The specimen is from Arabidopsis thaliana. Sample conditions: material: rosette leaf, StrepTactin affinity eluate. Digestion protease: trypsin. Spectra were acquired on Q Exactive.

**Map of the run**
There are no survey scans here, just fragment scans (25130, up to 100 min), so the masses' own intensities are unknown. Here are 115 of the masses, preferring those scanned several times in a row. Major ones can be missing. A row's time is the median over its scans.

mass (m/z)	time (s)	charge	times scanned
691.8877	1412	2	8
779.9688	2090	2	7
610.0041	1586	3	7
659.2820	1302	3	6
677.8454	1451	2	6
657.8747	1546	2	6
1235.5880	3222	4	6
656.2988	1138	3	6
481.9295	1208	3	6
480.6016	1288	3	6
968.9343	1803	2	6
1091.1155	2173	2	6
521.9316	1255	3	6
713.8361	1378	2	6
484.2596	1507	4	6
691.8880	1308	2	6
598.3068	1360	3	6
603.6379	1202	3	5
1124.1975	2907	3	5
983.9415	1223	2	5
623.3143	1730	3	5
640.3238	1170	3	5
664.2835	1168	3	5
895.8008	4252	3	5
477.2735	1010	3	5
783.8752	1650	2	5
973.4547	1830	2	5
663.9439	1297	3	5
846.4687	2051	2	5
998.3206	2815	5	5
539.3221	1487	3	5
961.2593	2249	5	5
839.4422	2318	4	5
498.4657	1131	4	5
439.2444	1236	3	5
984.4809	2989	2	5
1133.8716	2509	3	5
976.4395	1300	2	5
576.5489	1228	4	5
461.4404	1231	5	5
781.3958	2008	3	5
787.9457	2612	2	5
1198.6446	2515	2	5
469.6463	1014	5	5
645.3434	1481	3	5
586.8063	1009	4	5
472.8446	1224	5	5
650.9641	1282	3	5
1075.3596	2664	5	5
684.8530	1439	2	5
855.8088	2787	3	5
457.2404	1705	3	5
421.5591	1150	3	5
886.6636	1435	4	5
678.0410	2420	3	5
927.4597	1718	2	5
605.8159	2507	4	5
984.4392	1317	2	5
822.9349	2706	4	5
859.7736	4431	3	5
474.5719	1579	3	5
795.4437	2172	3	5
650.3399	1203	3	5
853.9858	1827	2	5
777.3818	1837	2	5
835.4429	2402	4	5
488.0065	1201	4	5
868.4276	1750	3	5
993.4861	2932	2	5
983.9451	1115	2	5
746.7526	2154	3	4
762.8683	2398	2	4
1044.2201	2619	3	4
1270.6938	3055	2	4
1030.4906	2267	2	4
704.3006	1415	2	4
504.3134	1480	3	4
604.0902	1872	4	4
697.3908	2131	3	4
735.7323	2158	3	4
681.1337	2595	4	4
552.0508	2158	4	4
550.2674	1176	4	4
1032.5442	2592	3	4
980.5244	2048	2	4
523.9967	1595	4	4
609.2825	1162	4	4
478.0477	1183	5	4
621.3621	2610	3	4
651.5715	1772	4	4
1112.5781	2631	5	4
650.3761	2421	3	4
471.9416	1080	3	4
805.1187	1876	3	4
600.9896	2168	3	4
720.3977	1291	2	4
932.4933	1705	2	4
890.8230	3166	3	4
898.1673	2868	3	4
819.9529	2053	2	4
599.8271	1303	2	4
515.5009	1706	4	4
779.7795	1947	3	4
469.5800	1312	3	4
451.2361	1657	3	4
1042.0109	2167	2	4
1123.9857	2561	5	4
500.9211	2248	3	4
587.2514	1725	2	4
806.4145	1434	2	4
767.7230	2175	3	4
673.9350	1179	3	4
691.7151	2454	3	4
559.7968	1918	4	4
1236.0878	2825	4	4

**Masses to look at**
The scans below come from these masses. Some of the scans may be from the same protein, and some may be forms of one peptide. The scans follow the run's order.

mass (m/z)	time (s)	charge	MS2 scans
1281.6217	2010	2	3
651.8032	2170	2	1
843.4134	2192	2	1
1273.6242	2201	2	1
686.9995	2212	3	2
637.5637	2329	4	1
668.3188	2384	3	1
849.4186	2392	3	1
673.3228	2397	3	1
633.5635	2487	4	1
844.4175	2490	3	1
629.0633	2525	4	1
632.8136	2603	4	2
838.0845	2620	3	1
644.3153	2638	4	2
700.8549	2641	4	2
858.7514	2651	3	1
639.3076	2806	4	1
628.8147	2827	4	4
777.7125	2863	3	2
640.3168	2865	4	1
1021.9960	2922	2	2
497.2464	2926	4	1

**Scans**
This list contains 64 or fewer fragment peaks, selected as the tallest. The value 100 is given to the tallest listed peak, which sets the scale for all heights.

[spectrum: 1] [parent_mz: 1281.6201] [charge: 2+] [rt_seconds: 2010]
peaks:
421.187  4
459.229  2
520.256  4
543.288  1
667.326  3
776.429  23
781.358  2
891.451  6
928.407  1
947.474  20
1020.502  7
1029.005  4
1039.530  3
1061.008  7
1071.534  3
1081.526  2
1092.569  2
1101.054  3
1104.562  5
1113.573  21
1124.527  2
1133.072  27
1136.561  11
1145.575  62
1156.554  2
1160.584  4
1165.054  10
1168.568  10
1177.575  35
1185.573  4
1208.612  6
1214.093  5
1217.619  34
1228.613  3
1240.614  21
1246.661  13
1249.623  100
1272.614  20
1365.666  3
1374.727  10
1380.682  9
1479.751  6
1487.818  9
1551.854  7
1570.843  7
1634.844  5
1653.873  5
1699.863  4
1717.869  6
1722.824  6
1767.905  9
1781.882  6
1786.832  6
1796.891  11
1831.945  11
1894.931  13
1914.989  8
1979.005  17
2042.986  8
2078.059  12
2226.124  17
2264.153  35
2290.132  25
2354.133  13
Potential peptides:
- AHPDVFNM(+15.99)M(+15.99)LQILEDGRLTDSK (99%)
From: Chaperone protein ClpC1, chloroplastic (CLPC1, Q9FI56) (or a close relative)
Fragment annotation: p-CH4SO 2+ = 1249.62 | y20-CH4SO 2+ = 1145.58 | y20 2+ = 1177.58 | y20-CH4SO = 2290.13 | y7 = 776.43 | p-H2O 2+ = 1272.61 | y17-CH4SO = 1979.01 | y11 = 1246.66 | y20 = 2354.13 | y18-CH4SO = 2078.06 | b20 2+ = 1165.05 | y12 = 1374.73 | y20-H2O 2+ = 1168.57 | y13 = 1487.82 | y17 = 2042.99 | y9 = 1020.50 | y14-CH4SO = 1570.84 | b15-CH4SO = 1722.82 | y15 = 1781.88 | y8 = 891.45 | b15 = 1786.83 | y14 = 1634.84 | b5 = 520.26 | b4 = 421.19 | y18 2+ = 1071.53 | b6 = 667.33 | y18-CH4SO 2+ = 1039.53 | b12-CH4SO = 1365.67 | b20-NH3 2+ = 1156.55 | b10-CH4SO = 1124.53 | b7 = 781.36 | b8 = 928.41

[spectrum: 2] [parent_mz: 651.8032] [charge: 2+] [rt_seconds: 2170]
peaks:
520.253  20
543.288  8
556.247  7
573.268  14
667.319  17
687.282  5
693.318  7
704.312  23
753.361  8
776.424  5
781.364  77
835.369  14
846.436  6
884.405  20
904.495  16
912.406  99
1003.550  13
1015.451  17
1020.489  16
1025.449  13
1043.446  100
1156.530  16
Relative to scan 1, the neutral mass is about 1259.63 Da lighter. Recurring here: scan 1's b5, b6 and b7.
Potential peptides:
- AHPDVFNMMLQ (99%)
From: Chaperone protein ClpC1, chloroplastic (CLPC1, Q9FI56) (or a close relative)
Fragment annotation: b9 = 1043.45 | b8 = 912.41 | b7 = 781.36 | int. PDVFNM = 704.31 | b5 = 520.25 | a8 = 884.41 | b6 = 667.32 | a9 = 1015.45 | b10 = 1156.53 | int. PDVFN = 573.27

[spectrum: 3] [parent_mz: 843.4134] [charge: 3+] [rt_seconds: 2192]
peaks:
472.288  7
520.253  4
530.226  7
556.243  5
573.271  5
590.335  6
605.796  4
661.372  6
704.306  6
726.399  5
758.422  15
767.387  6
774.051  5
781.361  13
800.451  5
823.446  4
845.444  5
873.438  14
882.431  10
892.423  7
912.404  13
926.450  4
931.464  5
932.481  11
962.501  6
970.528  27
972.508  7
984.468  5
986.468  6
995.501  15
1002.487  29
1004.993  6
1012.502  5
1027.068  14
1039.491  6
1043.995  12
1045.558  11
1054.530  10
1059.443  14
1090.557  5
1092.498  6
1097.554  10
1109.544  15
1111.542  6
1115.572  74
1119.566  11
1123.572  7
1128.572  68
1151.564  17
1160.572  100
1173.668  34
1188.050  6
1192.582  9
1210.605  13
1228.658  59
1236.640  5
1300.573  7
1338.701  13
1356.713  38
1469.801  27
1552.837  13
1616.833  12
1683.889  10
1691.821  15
Compared with scan 1, the neutral mass is about 34.01 Da lighter. Shared peaks include scan 1's b5 and b7. Moved by the same mass, divided by the ion's charge: that scan's y18 2+ to 1054.53, y20 2+ to 1160.57.
Potential peptides:
- AHPDVFNMM(+15.99)LQILEDGRLTD(-18.01)SK (55%)
- AHPDVFNMM(+15.99)LQILEDGRLT(-18.01)DSK (20%)
- AHPDVFNMM(+15.99)LQILEDGRLTDS(-18.01)K (10%)
- something else (15%)
From: Chaperone protein ClpC1, chloroplastic (CLPC1, Q9FI56) (or a close relative)
Fragment annotation (first sequence): y20 2+ = 1160.57 | y10 = 1115.57 | y20-CH4SO 2+ = 1128.57 | y11 = 1228.66 | y12 = 1356.71 | y9 = 1002.49 | y13 = 1469.80 | y20-H2O 2+ = 1151.56 | y7 = 758.42 | b9 = 1059.44 | y8 = 873.44 | b7 = 781.36 | y14-CH4SO = 1552.84 | b8 = 912.40 | y12-H2O = 1338.70 | y14 = 1616.83 | y10-H2O = 1097.55 | y18 2+ = 1054.53 | b9 2+ = 530.23 | b11 = 1300.57 | int. PDVFNM = 704.31 | y17 2+ = 1004.99 | y9-H2O = 984.47 | int. PDVFN = 573.27 | y16 2+ = 931.46 | y20 3+ = 774.05 | y13-H2O 2+ = 726.40 | b5 = 520.25

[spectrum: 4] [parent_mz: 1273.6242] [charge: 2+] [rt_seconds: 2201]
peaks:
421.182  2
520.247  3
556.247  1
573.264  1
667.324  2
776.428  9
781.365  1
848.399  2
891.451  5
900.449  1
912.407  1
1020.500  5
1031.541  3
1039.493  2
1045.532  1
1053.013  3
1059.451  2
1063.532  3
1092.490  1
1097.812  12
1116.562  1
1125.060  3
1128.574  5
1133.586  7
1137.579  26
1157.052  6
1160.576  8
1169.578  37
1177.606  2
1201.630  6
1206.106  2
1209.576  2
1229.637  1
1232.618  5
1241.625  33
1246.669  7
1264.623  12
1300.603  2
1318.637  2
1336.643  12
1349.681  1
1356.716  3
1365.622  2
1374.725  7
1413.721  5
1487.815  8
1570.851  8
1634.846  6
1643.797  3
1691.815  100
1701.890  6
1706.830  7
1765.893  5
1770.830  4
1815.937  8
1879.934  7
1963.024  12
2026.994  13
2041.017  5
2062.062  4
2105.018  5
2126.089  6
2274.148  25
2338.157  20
Relative to scan 1, the neutral mass is about 15.99 Da lighter. Shared peaks include scan 1's b7, y7, y8, y9, y11, y12, y13 and y14. Moved by the same mass, divided by the ion's charge: scan 1's b8 to 912.41, b15 to 1770.83, b20 2+ to 1157.05, y15 to 1765.89, y17 to 2026.99.
Potential peptides:
- AHPDVFNMM(+15.99)LQILEDGRLTDSK (99%)
From: Chaperone protein ClpC1, chloroplastic (CLPC1, Q9FI56) (or a close relative)
Fragment annotation: y20 2+ = 1169.58 | p-CH4SO 2+ = 1241.63 | y20-CH4SO 2+ = 1137.58 | y20-CH4SO = 2274.15 | y20 = 2338.16 | y17 = 2026.99 | p-H2O 2+ = 1264.62 | y7 = 776.43 | y16-CH4SO = 1815.94 | y13 = 1487.82 | y20-H2O 2+ = 1160.58 | y14-CH4SO = 1570.85 | y16 = 1879.93 | b15-CH4SO = 1706.83 | y11 = 1246.67 | y12 = 1374.73 | y10 = 1133.59 | y18 = 2126.09 | y15-CH4SO = 1701.89 | b20 2+ = 1157.05 | y14 = 1634.85 | y15 = 1765.89 | y9 = 1020.50 | y8 = 891.45 | y18-CH4SO = 2062.06 | b15 = 1770.83 | b5 = 520.25 | y18 2+ = 1063.53 | y18-CH4SO 2+ = 1031.54 | y12-H2O = 1356.72 | b9 = 1059.45 | b4 = 421.18 | b11 = 1300.60 | b6 = 667.32 | b8 = 912.41 | b12-CH4SO = 1349.68 | y10-NH3 = 1116.56 | y11-NH3 = 1229.64 | b7 = 781.37

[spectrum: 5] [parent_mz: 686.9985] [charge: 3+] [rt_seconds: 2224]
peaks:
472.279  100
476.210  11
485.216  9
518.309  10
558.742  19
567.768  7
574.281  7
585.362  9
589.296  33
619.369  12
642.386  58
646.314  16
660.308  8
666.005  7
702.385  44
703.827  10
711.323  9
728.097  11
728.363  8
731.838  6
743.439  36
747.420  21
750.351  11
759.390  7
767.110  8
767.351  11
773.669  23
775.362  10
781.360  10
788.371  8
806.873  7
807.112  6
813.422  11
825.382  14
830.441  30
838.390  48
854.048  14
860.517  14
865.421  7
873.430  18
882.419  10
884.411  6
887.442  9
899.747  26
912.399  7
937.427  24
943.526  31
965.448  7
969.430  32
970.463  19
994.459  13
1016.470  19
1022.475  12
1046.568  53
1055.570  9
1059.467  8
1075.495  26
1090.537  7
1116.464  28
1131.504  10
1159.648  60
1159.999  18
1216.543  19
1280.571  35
Potential peptides:
- AH(+57.02)PDVFNMM(+15.99)LQILEDGR (25%)
- AHPD(+57.02)VFNMM(+15.99)LQILEDGR (25%)
- (+57.02)-AHPDVFNMM(+15.99)LQILEDGR (20%)
- something else (30%)
From: Chaperone protein ClpC1, chloroplastic (CLPC1, Q9FI56) (or a close relative), if the peptide is right
Fragment annotation (first sequence): b7 = 838.39 | y6 = 702.39 | y5 = 589.30 | b8 = 969.43 | y8 = 943.53 | y7 = 830.44 | b9 = 1116.46 | b9 2+ = 558.74 | y16 2+ = 994.46 | y7-NH3 = 813.42 | y4 = 476.21 | b8 2+ = 485.22

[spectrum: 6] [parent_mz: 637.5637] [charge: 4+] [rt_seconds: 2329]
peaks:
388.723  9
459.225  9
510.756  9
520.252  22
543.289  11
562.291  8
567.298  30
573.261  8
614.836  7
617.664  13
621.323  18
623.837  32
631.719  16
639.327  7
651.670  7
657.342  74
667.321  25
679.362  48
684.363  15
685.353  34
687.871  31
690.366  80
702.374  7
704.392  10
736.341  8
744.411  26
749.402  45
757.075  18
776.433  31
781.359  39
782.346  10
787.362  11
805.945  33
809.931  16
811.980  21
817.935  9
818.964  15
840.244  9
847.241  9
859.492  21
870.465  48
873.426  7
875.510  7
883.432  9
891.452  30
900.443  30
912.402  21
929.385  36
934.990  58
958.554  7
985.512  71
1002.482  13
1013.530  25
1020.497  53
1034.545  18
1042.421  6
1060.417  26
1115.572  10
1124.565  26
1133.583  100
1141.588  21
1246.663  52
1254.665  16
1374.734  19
Against scan 4, the neutral mass is about 0.99 Da heavier. Recurring here: scan 4's b5, b6, y7, y8, y9, y10, y11 and y12. Moved by the same mass: that scan's b7 to 782.35.
Potential peptides:
- AHPDVFN(+0.98)M(+15.99)MLQILEDGRLTDSK (98%)
From: Chaperone protein ClpC1, chloroplastic (CLPC1, Q9FI56) (or a close relative)
Fragment annotation: y10 = 1133.58 | y9 = 1020.50 | y11 = 1246.66 | y12-NH3 2+ = 679.36 | b8 = 929.39 | y11 2+ = 623.84 | y7 = 776.43 | y12 2+ = 687.87 | y10 2+ = 567.30 | y8 = 891.45 | y13 2+ = 744.41 | b9 = 1060.42 | b6 = 667.32 | b5 = 520.25 | y12 = 1374.73 | y14 2+ = 809.93 | y9-H2O = 1002.48 | b7 = 782.35 | y10-H2O = 1115.57 | y9 2+ = 510.76 | y7 2+ = 388.72 | int. PDVF = 459.23 | y15 2+ = 883.43 | y8-H2O = 873.43 | y11-H2O 2+ = 614.84 | a6 = 639.33 | y6-NH3 = 702.37 | b9-H2O = 1042.42

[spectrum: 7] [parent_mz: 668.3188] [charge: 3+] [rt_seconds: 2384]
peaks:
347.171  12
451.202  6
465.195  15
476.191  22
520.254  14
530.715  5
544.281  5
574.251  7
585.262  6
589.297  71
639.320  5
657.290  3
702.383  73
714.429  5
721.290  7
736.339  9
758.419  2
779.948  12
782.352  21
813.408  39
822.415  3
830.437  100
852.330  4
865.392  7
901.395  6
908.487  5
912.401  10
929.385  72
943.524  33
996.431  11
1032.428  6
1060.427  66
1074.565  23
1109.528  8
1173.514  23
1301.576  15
Relative to scan 6, the neutral mass is about 544.29 Da lighter. The peaks in common include scan 6's b5, b7, b8 and b9. Shifted by that mass: that scan's y10 to 589.30 (y5 here), y11 to 702.38 (y6 here), y12 to 830.44 (y7 here).
Potential peptides:
- AHPDVFN(+0.98)M(+15.99)MLQILEDGR (95%)
From: Chaperone protein ClpC1, chloroplastic (CLPC1, Q9FI56) (or a close relative)
Fragment annotation: y7 = 830.44 | y6 = 702.38 | b8 = 929.39 | y5 = 589.30 | b9 = 1060.43 | y7-NH3 = 813.41 | y8 = 943.52 | y9 = 1074.57 | b10 = 1173.51 | b7 = 782.35 | b8 2+ = 465.20 | b11 = 1301.58 | b5 = 520.25 | y3 = 347.17 | b9-CH4SO = 996.43 | b8-CH4SO = 865.39 | int. PDVFN(+0.98)M(+15.99) = 721.29 | int. PDVFN(+0.98) = 574.25 | a9 = 1032.43 | a8 = 901.40 | b9 2+ = 530.72

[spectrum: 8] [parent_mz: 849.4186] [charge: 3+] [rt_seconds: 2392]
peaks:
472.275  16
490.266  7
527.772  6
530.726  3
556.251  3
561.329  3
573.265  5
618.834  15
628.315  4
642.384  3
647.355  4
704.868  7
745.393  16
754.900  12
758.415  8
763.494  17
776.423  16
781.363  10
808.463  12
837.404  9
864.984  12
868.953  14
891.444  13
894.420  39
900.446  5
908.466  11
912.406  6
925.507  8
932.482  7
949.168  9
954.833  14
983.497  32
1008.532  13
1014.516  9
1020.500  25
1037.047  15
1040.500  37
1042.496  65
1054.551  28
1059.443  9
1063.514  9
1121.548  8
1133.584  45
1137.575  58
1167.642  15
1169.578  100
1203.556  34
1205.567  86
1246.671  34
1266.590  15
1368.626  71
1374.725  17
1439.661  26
The same neutral mass as scan 4, in a different charge state, but 3 min later. Recurring here: scan 4's b8, b9, y7, y9, y10, y11, y12 and y20 2+.
Potential peptides:
- AHPDVFNMM(+15.99)LQILEDGRLTDSK (95%)
From: Chaperone protein ClpC1, chloroplastic (CLPC1, Q9FI56) (or a close relative)
Fragment annotation: y20 2+ = 1169.58 | y20-CH4SO 2+ = 1137.58 | y10 = 1133.58 | b18-NH3 2+ = 1040.50 | y11 = 1246.67 | y9 = 1020.50 | y12 = 1374.73 | y7 = 776.42 | b7 = 781.36 | b9 = 1059.44 | y7-H2O = 758.42 | b8 = 912.41 | int. PDVFN = 573.27

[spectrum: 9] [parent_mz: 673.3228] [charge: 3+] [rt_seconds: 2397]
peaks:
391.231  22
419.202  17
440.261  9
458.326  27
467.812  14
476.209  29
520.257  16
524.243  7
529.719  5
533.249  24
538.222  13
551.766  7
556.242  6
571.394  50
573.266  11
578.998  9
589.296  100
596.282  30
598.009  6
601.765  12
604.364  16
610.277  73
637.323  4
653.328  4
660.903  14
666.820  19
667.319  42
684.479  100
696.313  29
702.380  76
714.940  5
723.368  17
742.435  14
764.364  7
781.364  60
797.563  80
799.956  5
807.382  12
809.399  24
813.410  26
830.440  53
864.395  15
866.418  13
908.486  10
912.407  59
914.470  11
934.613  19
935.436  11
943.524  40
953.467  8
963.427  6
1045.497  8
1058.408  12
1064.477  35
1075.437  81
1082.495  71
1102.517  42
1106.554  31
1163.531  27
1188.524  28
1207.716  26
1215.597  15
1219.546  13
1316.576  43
Compared with scan 7, this peptide measures about 15.01 Da heavier. The peaks in common include scan 7's b5, y5, y6, y7 and y8. Moved by the same mass, divided by the ion's charge: scan 7's b9 to 1075.44, b9 2+ to 538.22, b10 to 1188.52, b11 to 1316.58.
Potential peptides:
- AHPDVFNM(+15.99)M(+15.99)LQILEDGR (99%)
From: Chaperone protein ClpC1, chloroplastic (CLPC1, Q9FI56) (or a close relative)
Fragment annotation: y5 = 589.30 | b9 = 1075.44 | y6 = 702.38 | b7 = 781.36 | y7 = 830.44 | b11 = 1316.58 | b6 = 667.32 | y8 = 943.52 | y4 = 476.21 | b10 = 1188.52 | y7-NH3 = 813.41 | b5 = 520.26 | b9 2+ = 538.22 | b9-NH3 = 1058.41 | int. PDVFN = 573.27

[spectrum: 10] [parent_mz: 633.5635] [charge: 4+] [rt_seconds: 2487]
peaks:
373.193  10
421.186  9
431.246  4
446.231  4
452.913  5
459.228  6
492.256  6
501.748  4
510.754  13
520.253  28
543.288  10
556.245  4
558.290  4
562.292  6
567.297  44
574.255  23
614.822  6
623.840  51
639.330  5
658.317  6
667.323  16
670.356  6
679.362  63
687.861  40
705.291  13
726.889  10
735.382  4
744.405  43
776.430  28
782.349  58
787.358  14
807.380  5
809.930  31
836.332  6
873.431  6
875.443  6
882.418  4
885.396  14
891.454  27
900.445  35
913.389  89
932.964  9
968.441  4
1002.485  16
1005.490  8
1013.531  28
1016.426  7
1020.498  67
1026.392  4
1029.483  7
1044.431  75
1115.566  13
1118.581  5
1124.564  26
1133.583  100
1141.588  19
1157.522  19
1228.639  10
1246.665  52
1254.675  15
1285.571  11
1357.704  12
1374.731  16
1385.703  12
Relative to scan 6, the neutral mass is about 16.00 Da lighter. Recurring here: scan 6's y10, y10 2+, y11, y11 2+, y12, y12 2+, y13 2+ and y14 2+. Shifted by that mass, divided by the ion's charge: that scan's b8 to 913.39, b9 to 1044.43, y15 2+ to 875.44.
Potential peptides:
- AHPDVFN(+0.98)MMLQILEDGRLTDSK (99%)
From: Chaperone protein ClpC1, chloroplastic (CLPC1, Q9FI56) (or a close relative)
Fragment annotation: y10 = 1133.58 | b8 = 913.39 | b9 = 1044.43 | y9 = 1020.50 | y12-NH3 2+ = 679.36 | b7 = 782.35 | y11 = 1246.67 | y11 2+ = 623.84 | y10 2+ = 567.30 | y13 2+ = 744.41 | y12 2+ = 687.86 | y14 2+ = 809.93 | y7 = 776.43 | b5 = 520.25 | y8 = 891.45 | int. PDVFN(+0.98) = 574.26 | b10 = 1157.52 | b6 = 667.32 | y9-H2O = 1002.49 | y12 = 1374.73 | a8 = 885.40 | y9 2+ = 510.75 | int. PDVFN(+0.98)M = 705.29 | y10-H2O = 1115.57 | y12-NH3 = 1357.70 | b11 = 1285.57 | int. MLQ = 373.19 | y16 2+ = 932.96 | b4 = 421.19 | y15 2+ = 875.44 | a5 = 492.26 | int. PDVF = 459.23 | a6 = 639.33 | y8 2+ = 446.23 | y9-H2O 2+ = 501.75 | y10-H2O 2+ = 558.29

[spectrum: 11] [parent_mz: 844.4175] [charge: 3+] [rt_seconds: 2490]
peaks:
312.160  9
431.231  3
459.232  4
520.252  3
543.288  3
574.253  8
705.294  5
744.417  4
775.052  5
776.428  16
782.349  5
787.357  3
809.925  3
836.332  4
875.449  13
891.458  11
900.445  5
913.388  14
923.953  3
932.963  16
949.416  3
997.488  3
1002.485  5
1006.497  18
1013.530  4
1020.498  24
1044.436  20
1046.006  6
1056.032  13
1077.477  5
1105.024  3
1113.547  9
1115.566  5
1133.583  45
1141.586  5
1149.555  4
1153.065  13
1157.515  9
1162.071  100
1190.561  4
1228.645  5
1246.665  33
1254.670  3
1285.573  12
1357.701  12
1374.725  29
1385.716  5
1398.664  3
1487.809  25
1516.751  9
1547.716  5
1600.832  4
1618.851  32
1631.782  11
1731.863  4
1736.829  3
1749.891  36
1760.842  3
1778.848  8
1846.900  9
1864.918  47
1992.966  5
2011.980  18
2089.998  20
The same neutral mass as scan 10, at another charge and at about the same time. Recurring here: scan 10's y8, y9, y10, y11, y12, y14 2+, y15 2+ and y16 2+.
Potential peptides:
- AHPDVFN(+0.98)MMLQILEDGRLTDSK (99%)
From: Chaperone protein ClpC1, chloroplastic (CLPC1, Q9FI56) (or a close relative)
Fragment annotation: y20 2+ = 1162.07 | y16 = 1864.92 | y10 = 1133.58 | y15 = 1749.89 | y11 = 1246.67 | y14 = 1618.85 | y12 = 1374.73 | y13 = 1487.81 | y9 = 1020.50 | b9 = 1044.44 | y17 2+ = 1006.50 | y17 = 2011.98 | y7 = 776.43 | y16 2+ = 932.96 | b8 = 913.39 | y20-H2O 2+ = 1153.07 | y15 2+ = 875.45 | y18 2+ = 1056.03 | b11 = 1285.57 | y12-NH3 = 1357.70 | y8 = 891.46 | b10 = 1157.52 | y19 2+ = 1113.55 | y16-H2O = 1846.90 | int. PDVFN(+0.98) = 574.25 | int. PDVFN(+0.98)M = 705.29 | y20 3+ = 775.05 | y10-H2O = 1115.57 | y9-H2O = 1002.49 | y11-H2O = 1228.65 | b7 = 782.35 | b20 2+ = 1149.56 | y14-H2O = 1600.83 | b5 = 520.25 | y17-H2O 2+ = 997.49 | y14 2+ = 809.93 | b12 = 1398.66 | y16-H2O 2+ = 923.95 | y19-NH3 2+ = 1105.02

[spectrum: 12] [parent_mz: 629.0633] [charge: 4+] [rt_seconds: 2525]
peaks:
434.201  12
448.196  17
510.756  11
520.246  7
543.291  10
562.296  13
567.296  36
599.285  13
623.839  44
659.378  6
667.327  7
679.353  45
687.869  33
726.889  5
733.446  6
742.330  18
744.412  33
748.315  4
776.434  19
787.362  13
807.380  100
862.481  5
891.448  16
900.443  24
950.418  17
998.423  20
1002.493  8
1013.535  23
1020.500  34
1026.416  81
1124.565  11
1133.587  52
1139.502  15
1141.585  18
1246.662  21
Potential peptides:
- AHPDVFN(-17.03)MMLQILEDGRLTDSK (40%)
- something else (60%)
From: Chaperone protein ClpC1, chloroplastic (CLPC1, Q9FI56) (or a close relative), if the peptide is right
Fragment annotation: b9 = 1026.42 | y10 = 1133.59 | y12-NH3 2+ = 679.35 | y11 2+ = 623.84 | y10 2+ = 567.30 | y9 = 1020.50 | y13 2+ = 744.41 | y12 2+ = 687.87 | y11 = 1246.66 | a9 = 998.42 | y7 = 776.43 | b8 2+ = 448.20 | y8 = 891.45 | b10 = 1139.50 | y9 2+ = 510.76 | y9-H2O = 1002.49 | b6 = 667.33 | b5 = 520.25

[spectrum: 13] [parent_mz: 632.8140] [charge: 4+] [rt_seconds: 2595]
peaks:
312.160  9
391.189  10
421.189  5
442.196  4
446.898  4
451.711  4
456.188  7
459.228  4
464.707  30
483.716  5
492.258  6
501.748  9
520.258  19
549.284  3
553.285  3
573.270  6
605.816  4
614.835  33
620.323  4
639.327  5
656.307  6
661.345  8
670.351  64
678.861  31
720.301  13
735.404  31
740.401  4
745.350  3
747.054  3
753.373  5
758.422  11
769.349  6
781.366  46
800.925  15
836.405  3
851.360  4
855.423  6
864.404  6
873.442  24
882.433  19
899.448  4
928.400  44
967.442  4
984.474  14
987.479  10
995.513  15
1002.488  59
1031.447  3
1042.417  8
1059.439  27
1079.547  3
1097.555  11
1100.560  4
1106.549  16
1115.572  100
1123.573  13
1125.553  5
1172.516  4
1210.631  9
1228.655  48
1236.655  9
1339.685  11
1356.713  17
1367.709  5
Compared with scan 4, the neutral mass is about 18.01 Da lighter. Shared peaks include scan 4's b4, b5, b7 and b9. Moved by the same mass: that scan's y7 to 758.42, y8 to 873.44, y9 to 1002.49, y10 to 1115.57, y11 to 1228.66.
Potential peptides:
- AHPDVFNM(+15.99)MLQILEDGRLTD(-18.01)SK (50%)
- AHPDVFNM(+15.99)MLQILEDGRLT(-18.01)DSK (20%)
- AHPDVFNM(+15.99)MLQILEDGRLTDS(-18.01)K (10%)
- something else (20%)
From: Chaperone protein ClpC1, chloroplastic (CLPC1, Q9FI56) (or a close relative)
Fragment annotation (first sequence): y10 = 1115.57 | y12-NH3 2+ = 670.35 | y9 = 1002.49 | y11 = 1228.66 | b7 = 781.37 | b8 = 928.40 | y11 2+ = 614.84 | y12 2+ = 678.86 | y13 2+ = 735.40 | b8 2+ = 464.71 | b9 = 1059.44 | y8 = 873.44 | b5 = 520.26 | y12 = 1356.71 | y14 2+ = 800.93 | y9-H2O = 984.47 | int. PDVFNM(+15.99) = 720.30 | y12-NH3 = 1339.69 | y10-H2O = 1097.56 | y7 = 758.42 | b7 2+ = 391.19 | y9 2+ = 501.75 | y11-H2O = 1210.63 | b9-NH3 = 1042.42 | b8-NH3 2+ = 456.19 | int. PDVFN = 573.27 | b8-CH4SO = 864.40 | a5 = 492.26 | y8-H2O = 855.42 | a7 = 753.37 | b4 = 421.19 | y7-H2O = 740.40 | b10 = 1172.52 | int. PDVF = 459.23 | y10-H2O 2+ = 549.28 | a9 = 1031.45

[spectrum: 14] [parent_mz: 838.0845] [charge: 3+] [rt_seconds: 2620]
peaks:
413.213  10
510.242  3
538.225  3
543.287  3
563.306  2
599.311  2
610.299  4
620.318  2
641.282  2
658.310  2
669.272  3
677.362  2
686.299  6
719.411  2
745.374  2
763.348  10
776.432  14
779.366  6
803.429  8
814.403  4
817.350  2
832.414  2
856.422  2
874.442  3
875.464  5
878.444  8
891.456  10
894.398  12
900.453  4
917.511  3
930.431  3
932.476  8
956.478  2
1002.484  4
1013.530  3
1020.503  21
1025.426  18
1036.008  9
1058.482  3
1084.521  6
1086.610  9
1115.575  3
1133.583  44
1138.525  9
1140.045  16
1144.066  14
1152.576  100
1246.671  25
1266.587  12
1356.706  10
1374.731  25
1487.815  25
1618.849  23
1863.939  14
Compared with scan 10, the neutral mass is about 18.99 Da lighter. The peaks in common include that scan's y7, y8, y9, y10, y11 and y12. Moved by the same mass: that scan's b7 to 763.35, b8 to 894.40, b9 to 1025.43, b10 to 1138.53, b11 to 1266.59.
Potential peptides:
- AHPD(-18.01)VFNMMLQILEDGRLTDSK (85%)
- something else (15%)
From: Chaperone protein ClpC1, chloroplastic (CLPC1, Q9FI56) (or a close relative)
Fragment annotation: y20 2+ = 1152.58 | y10 = 1133.58 | y12 = 1374.73 | y11 = 1246.67 | y13 = 1487.82 | y14 = 1618.85 | y9 = 1020.50 | b9 = 1025.43 | b20 2+ = 1140.05 | y16 = 1863.94 | y20-NH3 2+ = 1144.07 | y7 = 776.43 | b11 = 1266.59 | b8 = 894.40 | b7 = 763.35 | y12-H2O = 1356.71 | y8 = 891.46 | b10 = 1138.53 | y16 2+ = 932.48 | int. PD(-18.01)VFNM = 686.30 | y21 3+ = 814.40 | y9-H2O = 1002.48 | y8-NH3 = 874.44 | y10-H2O = 1115.58 | p-NH3 3+ = 832.41 | y5 = 563.31 | y6 = 719.41

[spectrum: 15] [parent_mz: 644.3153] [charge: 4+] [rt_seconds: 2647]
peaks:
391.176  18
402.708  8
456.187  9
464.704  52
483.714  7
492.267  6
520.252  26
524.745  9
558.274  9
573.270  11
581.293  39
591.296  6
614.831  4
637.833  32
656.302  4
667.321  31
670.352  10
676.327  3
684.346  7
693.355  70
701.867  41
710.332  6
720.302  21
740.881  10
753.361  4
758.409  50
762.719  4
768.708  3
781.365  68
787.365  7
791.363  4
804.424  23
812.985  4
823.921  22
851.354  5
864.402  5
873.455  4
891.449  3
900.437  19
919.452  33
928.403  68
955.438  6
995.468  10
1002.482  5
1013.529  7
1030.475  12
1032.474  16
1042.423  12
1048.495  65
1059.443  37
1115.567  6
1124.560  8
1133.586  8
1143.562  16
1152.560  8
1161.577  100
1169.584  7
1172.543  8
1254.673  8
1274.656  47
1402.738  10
Compared with scan 1, this peptide measures about 12.01 Da heavier. The peaks in common include scan 1's b5, b6, b7 and b8.
Potential peptides:
- AHPDVFNM(+15.99)MLQILEDGRLTDS(+27.99)K (50%)
- AHPDVFNM(+15.99)MLQILEDGRLT(+27.99)DSK (35%)
- something else (15%)
From: Chaperone protein ClpC1, chloroplastic (CLPC1, Q9FI56) (or a close relative)
Fragment annotation (first sequence): y10 = 1161.58 | y12-NH3 2+ = 693.36 | b7 = 781.37 | b8 = 928.40 | y9 = 1048.50 | b8 2+ = 464.70 | y13 2+ = 758.41 | y11 = 1274.66 | y12 2+ = 701.87 | y10 2+ = 581.29 | b9 = 1059.44 | y8 = 919.45 | y11 2+ = 637.83 | b6 = 667.32 | b5 = 520.25 | y7 = 804.42 | y14 2+ = 823.92 | int. PDVFNM(+15.99) = 720.30 | y10-H2O = 1143.56 | y9-H2O = 1030.48 | b9-NH3 = 1042.42 | int. PDVFN = 573.27 | y12 = 1402.74 | y9 2+ = 524.75 | b8-NH3 2+ = 456.19 | y7 2+ = 402.71 | b10 = 1172.54 | y5 = 591.30 | b8-CH4SO = 864.40

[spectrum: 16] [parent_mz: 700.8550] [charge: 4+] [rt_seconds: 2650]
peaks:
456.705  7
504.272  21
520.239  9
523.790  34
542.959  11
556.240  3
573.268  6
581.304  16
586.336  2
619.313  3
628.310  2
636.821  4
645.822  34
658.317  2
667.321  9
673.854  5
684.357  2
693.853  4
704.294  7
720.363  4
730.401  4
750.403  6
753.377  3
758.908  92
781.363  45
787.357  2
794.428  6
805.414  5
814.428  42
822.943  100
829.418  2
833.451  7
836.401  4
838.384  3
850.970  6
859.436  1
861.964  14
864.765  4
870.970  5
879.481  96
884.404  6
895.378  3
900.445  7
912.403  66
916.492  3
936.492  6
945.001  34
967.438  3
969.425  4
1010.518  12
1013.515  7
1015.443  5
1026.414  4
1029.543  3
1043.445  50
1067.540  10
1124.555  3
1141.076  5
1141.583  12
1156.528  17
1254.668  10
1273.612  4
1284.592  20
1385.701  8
Compared with scan 2, the neutral mass is about 1497.80 Da heavier. The peaks in common include scan 2's b6, b7, b8, b9 and b10.
Potential peptides:
- AHPDVFNMMLQILEDGRLTDSK(+57.02)GR (55%)
- AHPDVFNMMLQILEDGRLTD(+57.02)SKGR (20%)
- something else (25%)
From: Chaperone protein ClpC1, chloroplastic (CLPC1, Q9FI56) (or a close relative), if the peptide is right
Fragment annotation (first sequence): y14 2+ = 822.94 | y15 2+ = 879.48 | y13 2+ = 758.91 | b8 = 912.40 | b9 = 1043.45 | b7 = 781.36 | y14-NH3 2+ = 814.43 | y11 2+ = 645.82 | y9 2+ = 523.79 | y16 2+ = 945.00 | b11 = 1284.59 | b10 = 1156.53 | y10 2+ = 581.30 | y19 2+ isotope = 1141.58 | y17 2+ = 1010.52 | y18 2+ = 1067.54 | b6 = 667.32 | y12-H2O = 1385.70 | y7 = 833.45 | b8 2+ = 456.71 | a8 = 884.40 | int. PDVFN = 573.27 | y13-NH3 2+ = 750.40 | y16-NH3 2+ = 936.49 | y15-NH3 2+ = 870.97 | y19 2+ = 1141.08 | b9-NH3 = 1026.41 | y6 = 720.36 | y12-NH3 2+ = 693.85 | y11-NH3 = 1273.61 | y11-H2O 2+ = 636.82 | y22 3+ = 864.77 | y5 = 619.31 | b8-NH3 = 895.38 | y9-NH3 = 1029.54

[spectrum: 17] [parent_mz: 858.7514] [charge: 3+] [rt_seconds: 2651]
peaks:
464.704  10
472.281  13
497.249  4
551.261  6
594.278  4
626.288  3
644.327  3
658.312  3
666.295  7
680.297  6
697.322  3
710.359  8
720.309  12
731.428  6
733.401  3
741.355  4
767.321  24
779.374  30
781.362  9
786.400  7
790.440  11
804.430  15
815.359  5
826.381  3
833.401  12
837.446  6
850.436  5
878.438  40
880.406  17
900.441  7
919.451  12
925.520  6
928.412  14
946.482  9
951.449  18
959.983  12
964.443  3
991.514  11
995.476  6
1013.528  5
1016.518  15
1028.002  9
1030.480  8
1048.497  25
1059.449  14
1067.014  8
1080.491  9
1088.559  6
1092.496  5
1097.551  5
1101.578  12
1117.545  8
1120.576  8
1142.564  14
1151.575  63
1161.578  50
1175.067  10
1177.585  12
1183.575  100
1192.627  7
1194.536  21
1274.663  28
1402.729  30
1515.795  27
Relative to scan 1, this peptide measures about 12.01 Da heavier. Shared peaks include scan 1's b7 and b8. Moved by the same mass, divided by the ion's charge: that scan's y20 2+ to 1183.58.
Potential peptides:
- AHPDVFNM(+15.99)MLQILEDGRLTDS(+27.99)K (50%)
- AHPDVFNM(+15.99)MLQILEDGRLT(+27.99)DSK (35%)
- something else (15%)
From: Chaperone protein ClpC1, chloroplastic (CLPC1, Q9FI56) (or a close relative)
Fragment annotation (first sequence): y20 2+ = 1183.58 | y20-CH4SO 2+ = 1151.58 | y10 = 1161.58 | y12 = 1402.73 | y11 = 1274.66 | y13 = 1515.80 | y9 = 1048.50 | y7 = 804.43 | b8 = 928.41 | b9 = 1059.45 | int. PDVFNM(+15.99) = 720.31 | y8 = 919.45 | b8 2+ = 464.70 | y20-NH3 2+ = 1175.07 | y17 2+ = 1028.00 | b7 = 781.36 | y9-H2O = 1030.48 | y7-H2O = 786.40

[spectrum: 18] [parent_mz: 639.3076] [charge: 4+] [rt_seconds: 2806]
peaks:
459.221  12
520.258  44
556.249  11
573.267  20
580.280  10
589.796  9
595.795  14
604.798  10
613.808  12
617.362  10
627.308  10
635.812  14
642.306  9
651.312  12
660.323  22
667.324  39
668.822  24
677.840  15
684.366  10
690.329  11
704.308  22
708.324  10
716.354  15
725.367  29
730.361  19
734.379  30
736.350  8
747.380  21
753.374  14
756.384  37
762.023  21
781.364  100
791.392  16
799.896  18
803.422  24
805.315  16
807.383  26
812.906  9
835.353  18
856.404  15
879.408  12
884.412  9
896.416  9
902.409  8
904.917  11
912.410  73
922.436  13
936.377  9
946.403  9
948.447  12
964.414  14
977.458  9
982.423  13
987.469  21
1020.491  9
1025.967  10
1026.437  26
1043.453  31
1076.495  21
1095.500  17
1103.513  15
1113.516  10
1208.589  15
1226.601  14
Potential peptides:
- AHPDVFNMMLQILEDGRLTDSK and an aluminium ion in place of three protons (+23.958 Da), position not fixed by the fragments (40%)
- something else (60%)
From: Chaperone protein ClpC1, chloroplastic (CLPC1, Q9FI56) (or a close relative), if the peptide is right
Fragment annotation: b7 = 781.36 | b8 = 912.41 | b5 = 520.26 | b6 = 667.32 | y13 2+ = 756.38 | b9 = 1043.45 | b9-NH3 = 1026.44 | int. PDVFNM = 704.31 | b13-NH3 2+ = 747.38 | b17-H2O 2+ = 987.47 | int. PDVFN = 573.27 | b19 2+ = 1103.51 | y11 2+ = 635.81 | a7 = 753.37 | b12-H2O 2+ = 690.33 | y11-NH3 2+ = 627.31 | y14-H2O 2+ = 812.91 | a8 = 884.41

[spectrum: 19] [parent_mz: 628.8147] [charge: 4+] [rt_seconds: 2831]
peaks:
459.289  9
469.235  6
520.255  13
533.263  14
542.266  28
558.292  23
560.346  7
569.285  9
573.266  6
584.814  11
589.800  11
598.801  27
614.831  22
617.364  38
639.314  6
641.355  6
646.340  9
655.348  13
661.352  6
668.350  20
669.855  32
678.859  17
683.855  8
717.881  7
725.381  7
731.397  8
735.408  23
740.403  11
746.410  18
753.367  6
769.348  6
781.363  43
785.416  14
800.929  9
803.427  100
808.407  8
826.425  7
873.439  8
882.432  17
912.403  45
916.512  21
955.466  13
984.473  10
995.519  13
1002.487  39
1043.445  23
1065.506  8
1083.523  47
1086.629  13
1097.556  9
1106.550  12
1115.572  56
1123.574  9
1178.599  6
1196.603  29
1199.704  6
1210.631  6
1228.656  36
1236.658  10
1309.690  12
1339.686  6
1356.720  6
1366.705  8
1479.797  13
Potential peptides:
- AHPDVFNMMLQILED(-18.01)GRLTDSK (25%)
- AHPDVFNMMLQILEDGRLTD(-18.01)SK (5%)
- something else (70%)
From: Chaperone protein ClpC1, chloroplastic (CLPC1, Q9FI56) (or a close relative), if the peptide is right
Fragment annotation (first sequence): y10 = 1115.57 | b8 = 912.40 | b7 = 781.36 | y9 = 1002.49 | y11 = 1228.66 | y12-H2O 2+ = 669.86 | b9 = 1043.45 | y10 2+ = 558.29 | y13 2+ = 735.41 | y11 2+ = 614.83 | y12 2+ = 678.86 | b5 = 520.26 | y9-H2O = 984.47 | y14 2+ = 800.93 | y10-H2O = 1097.56 | y8 = 873.44 | y12 = 1356.72 | y12-NH3 = 1339.69 | y11-H2O = 1210.63 | int. PDVFN = 573.27 | a7 = 753.37

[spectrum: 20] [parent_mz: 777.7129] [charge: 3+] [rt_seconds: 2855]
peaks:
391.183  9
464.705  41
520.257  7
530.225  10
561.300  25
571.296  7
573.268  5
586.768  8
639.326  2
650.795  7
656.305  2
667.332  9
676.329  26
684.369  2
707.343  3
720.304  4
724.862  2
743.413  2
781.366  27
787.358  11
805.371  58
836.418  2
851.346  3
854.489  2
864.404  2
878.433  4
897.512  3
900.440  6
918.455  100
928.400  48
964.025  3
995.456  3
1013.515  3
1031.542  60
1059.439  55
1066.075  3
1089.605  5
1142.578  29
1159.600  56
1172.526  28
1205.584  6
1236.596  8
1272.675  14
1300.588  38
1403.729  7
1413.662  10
Against scan 4, this peptide measures about 215.12 Da lighter. The peaks in common include scan 4's b5, b7, b9 and b11. Moved by the same mass: that scan's y7 to 561.30 (y5 here), y8 to 676.33 (y6 here), y9 to 805.37 (y7 here), y10 to 918.46 (y8 here), y11 to 1031.54 (y9 here).
Potential peptides:
- AHPDVFNM(+15.99)MLQILEDGRLTD (99%)
From: Chaperone protein ClpC1, chloroplastic (CLPC1, Q9FI56) (or a close relative)
Fragment annotation: y8 = 918.46 | y9 = 1031.54 | y7 = 805.37 | y10 = 1159.60 | b9 = 1059.44 | b8 = 928.40 | b8 2+ = 464.71 | b11 = 1300.59 | y10-NH3 = 1142.58 | b10 = 1172.53 | b7 = 781.37 | y6 = 676.33 | y5 = 561.30 | y11 = 1272.68 | y7-H2O = 787.36 | b9 2+ = 530.23 | b12 = 1413.66 | b7 2+ = 391.18 | b11-CH4SO = 1236.60 | b10 2+ = 586.77 | b5 = 520.26 | b11 2+ = 650.80 | y12 = 1403.73 | y10-H2O 2+ = 571.30 | y8-H2O = 900.44 | int. PDVFN = 573.27 | int. PDVFNM(+15.99) = 720.30 | b12 2+ = 707.34 | b8-CH4SO = 864.40

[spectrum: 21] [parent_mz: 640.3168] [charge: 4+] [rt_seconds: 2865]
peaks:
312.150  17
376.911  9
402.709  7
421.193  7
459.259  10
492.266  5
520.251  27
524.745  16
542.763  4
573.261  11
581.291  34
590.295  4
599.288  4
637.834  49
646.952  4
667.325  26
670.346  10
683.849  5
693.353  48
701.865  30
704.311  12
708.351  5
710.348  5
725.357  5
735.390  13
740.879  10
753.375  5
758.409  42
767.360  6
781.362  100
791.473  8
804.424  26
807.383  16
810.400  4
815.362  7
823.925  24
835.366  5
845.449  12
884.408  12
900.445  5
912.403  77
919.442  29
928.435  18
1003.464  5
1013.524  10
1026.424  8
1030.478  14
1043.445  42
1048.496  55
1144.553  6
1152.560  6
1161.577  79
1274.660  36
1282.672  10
Relative to scan 1, the neutral mass is about 3.99 Da lighter. The peaks in common include that scan's b5, b6 and b7.
Potential peptides:
- AHPDVFNMMLQILEDGRLTDS(+27.99)K (50%)
- AHPDVFNMMLQILEDGRLT(+27.99)DSK (35%)
- something else (15%)
From: Chaperone protein ClpC1, chloroplastic (CLPC1, Q9FI56) (or a close relative)
Fragment annotation (first sequence): b7 = 781.36 | y10 = 1161.58 | b8 = 912.40 | y9 = 1048.50 | y11 2+ = 637.83 | y12-NH3 2+ = 693.35 | b9 = 1043.45 | y13 2+ = 758.41 | y11 = 1274.66 | y10 2+ = 581.29 | y12 2+ = 701.87 | y8 = 919.44 | b5 = 520.25 | b6 = 667.33 | y7 = 804.42 | y14 2+ = 823.93 | y9 2+ = 524.75 | y9-H2O = 1030.48 | int. PDVFNM = 704.31 | a8 = 884.41 | b9-NH3 = 1026.42 | y7 2+ = 402.71 | y10-NH3 = 1144.55

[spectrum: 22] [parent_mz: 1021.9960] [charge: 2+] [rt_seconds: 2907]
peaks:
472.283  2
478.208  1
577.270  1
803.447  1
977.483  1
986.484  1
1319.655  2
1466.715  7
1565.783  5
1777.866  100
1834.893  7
Potential peptides:
- AH(+57.02)PDVFNMMLQILEDGR (20%)
- (+57.02)-AHPDVFNMMLQILEDGR (15%)
- something else (65%)
From: Chaperone protein ClpC1, chloroplastic (CLPC1, Q9FI56) (or a close relative), if the peptide is right
Fragment annotation (first sequence): y15 = 1777.87 | y12 = 1466.72 | y13 = 1565.78 | y11 = 1319.66 | b4 = 478.21 | y16-H2O 2+ = 977.48 | y16 2+ = 986.48 | b5 = 577.27

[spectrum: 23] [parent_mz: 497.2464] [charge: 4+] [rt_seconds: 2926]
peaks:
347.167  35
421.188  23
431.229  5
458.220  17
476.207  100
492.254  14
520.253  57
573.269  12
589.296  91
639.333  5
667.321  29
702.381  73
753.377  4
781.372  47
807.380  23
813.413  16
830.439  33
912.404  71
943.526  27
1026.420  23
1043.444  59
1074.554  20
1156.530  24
Against scan 9, this peptide measures about 31.99 Da lighter. Shared peaks include that scan's b5, b6, b7, y4, y5, y6, y7 and y8. Shifted by that mass: that scan's b9 to 1043.44, b10 to 1156.53.
Potential peptides:
- AHPDVFNMMLQILEDGR (99%)
From: Chaperone protein ClpC1, chloroplastic (CLPC1, Q9FI56) (or a close relative)
Fragment annotation: y4 = 476.21 | y5 = 589.30 | y6 = 702.38 | b8 = 912.40 | b9 = 1043.44 | b5 = 520.25 | b7 = 781.37 | y3 = 347.17 | y7 = 830.44 | b6 = 667.32 | y8 = 943.53 | b10 = 1156.53 | b4 = 421.19 | b9-NH3 = 1026.42 | y9 = 1074.55 | y7-NH3 = 813.41 | a5 = 492.25 | int. PDVFN = 573.27

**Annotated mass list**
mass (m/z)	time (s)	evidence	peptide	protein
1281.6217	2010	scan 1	AHPDVFNM(+15.99)M(+15.99)LQILEDGRLTDSK	CLPC1 (or a close relative)
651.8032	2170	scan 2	AHPDVFNMMLQ	CLPC1 (or a close relative)
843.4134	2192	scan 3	AHPDVFNMM(+15.99)LQILEDGRLTD(-18.01)SK (site uncertain)	CLPC1 (or a close relative)
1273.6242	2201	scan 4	AHPDVFNMM(+15.99)LQILEDGRLTDSK	CLPC1 (or a close relative)
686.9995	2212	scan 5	AH(+57.02)PDVFNMM(+15.99)LQILEDGR (only a guess)	CLPC1 (or a close relative), if the peptide is right
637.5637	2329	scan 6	AHPDVFN(+0.98)M(+15.99)MLQILEDGRLTDSK	CLPC1 (or a close relative)
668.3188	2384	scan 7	AHPDVFN(+0.98)M(+15.99)MLQILEDGR	CLPC1 (or a close relative)
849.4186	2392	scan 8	AHPDVFNMM(+15.99)LQILEDGRLTDSK	CLPC1 (or a close relative)
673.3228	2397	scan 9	AHPDVFNM(+15.99)M(+15.99)LQILEDGR	CLPC1 (or a close relative)
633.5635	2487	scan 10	AHPDVFN(+0.98)MMLQILEDGRLTDSK	CLPC1 (or a close relative)
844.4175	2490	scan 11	AHPDVFN(+0.98)MMLQILEDGRLTDSK	CLPC1 (or a close relative)
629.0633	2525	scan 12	AHPDVFN(-17.03)MMLQILEDGRLTDSK (only a guess)	CLPC1 (or a close relative), if the peptide is right
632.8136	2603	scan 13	AHPDVFNM(+15.99)MLQILEDGRLTD(-18.01)SK (site uncertain)	CLPC1 (or a close relative)
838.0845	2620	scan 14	AHPD(-18.01)VFNMMLQILEDGRLTDSK	CLPC1 (or a close relative)
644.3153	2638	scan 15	AHPDVFNM(+15.99)MLQILEDGRLTDS(+27.99)K (site uncertain)	CLPC1 (or a close relative)
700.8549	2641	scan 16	AHPDVFNMMLQILEDGRLTDSK(+57.02)GR (uncertain)	CLPC1 (or a close relative), if the peptide is right
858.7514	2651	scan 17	AHPDVFNM(+15.99)MLQILEDGRLTDS(+27.99)K (site uncertain)	CLPC1 (or a close relative)
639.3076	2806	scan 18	AHPDVFNMMLQILEDGRLTDSK + an aluminium ion in place of three protons (+23.958 Da) (site open) (only a guess)	CLPC1 (or a close relative), if the peptide is right
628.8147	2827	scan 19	AHPDVFNMMLQILED(-18.01)GRLTDSK (only a guess)	CLPC1 (or a close relative), if the peptide is right
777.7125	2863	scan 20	AHPDVFNM(+15.99)MLQILEDGRLTD	CLPC1 (or a close relative)
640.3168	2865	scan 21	AHPDVFNMMLQILEDGRLTDS(+27.99)K (site uncertain)	CLPC1 (or a close relative)
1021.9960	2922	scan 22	AH(+57.02)PDVFNMMLQILEDGR (only a guess)	CLPC1 (or a close relative), if the peptide is right
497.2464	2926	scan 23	AHPDVFNMMLQILEDGR	CLPC1 (or a close relative)

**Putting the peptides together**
- Scans 1, 2, 3, 4, 6, 7, 8, 9, 10, 11, 13, 14, 15, 17, 20, 21 and 23: 4 peptides of Chaperone protein ClpC1, chloroplastic (CLPC1, Q9FI56). These scans cover residues 722-743 of its 929 residues. Each could also come from a close relative. Scans 5, 12, 16, 18, 19 and 22 may belong here too.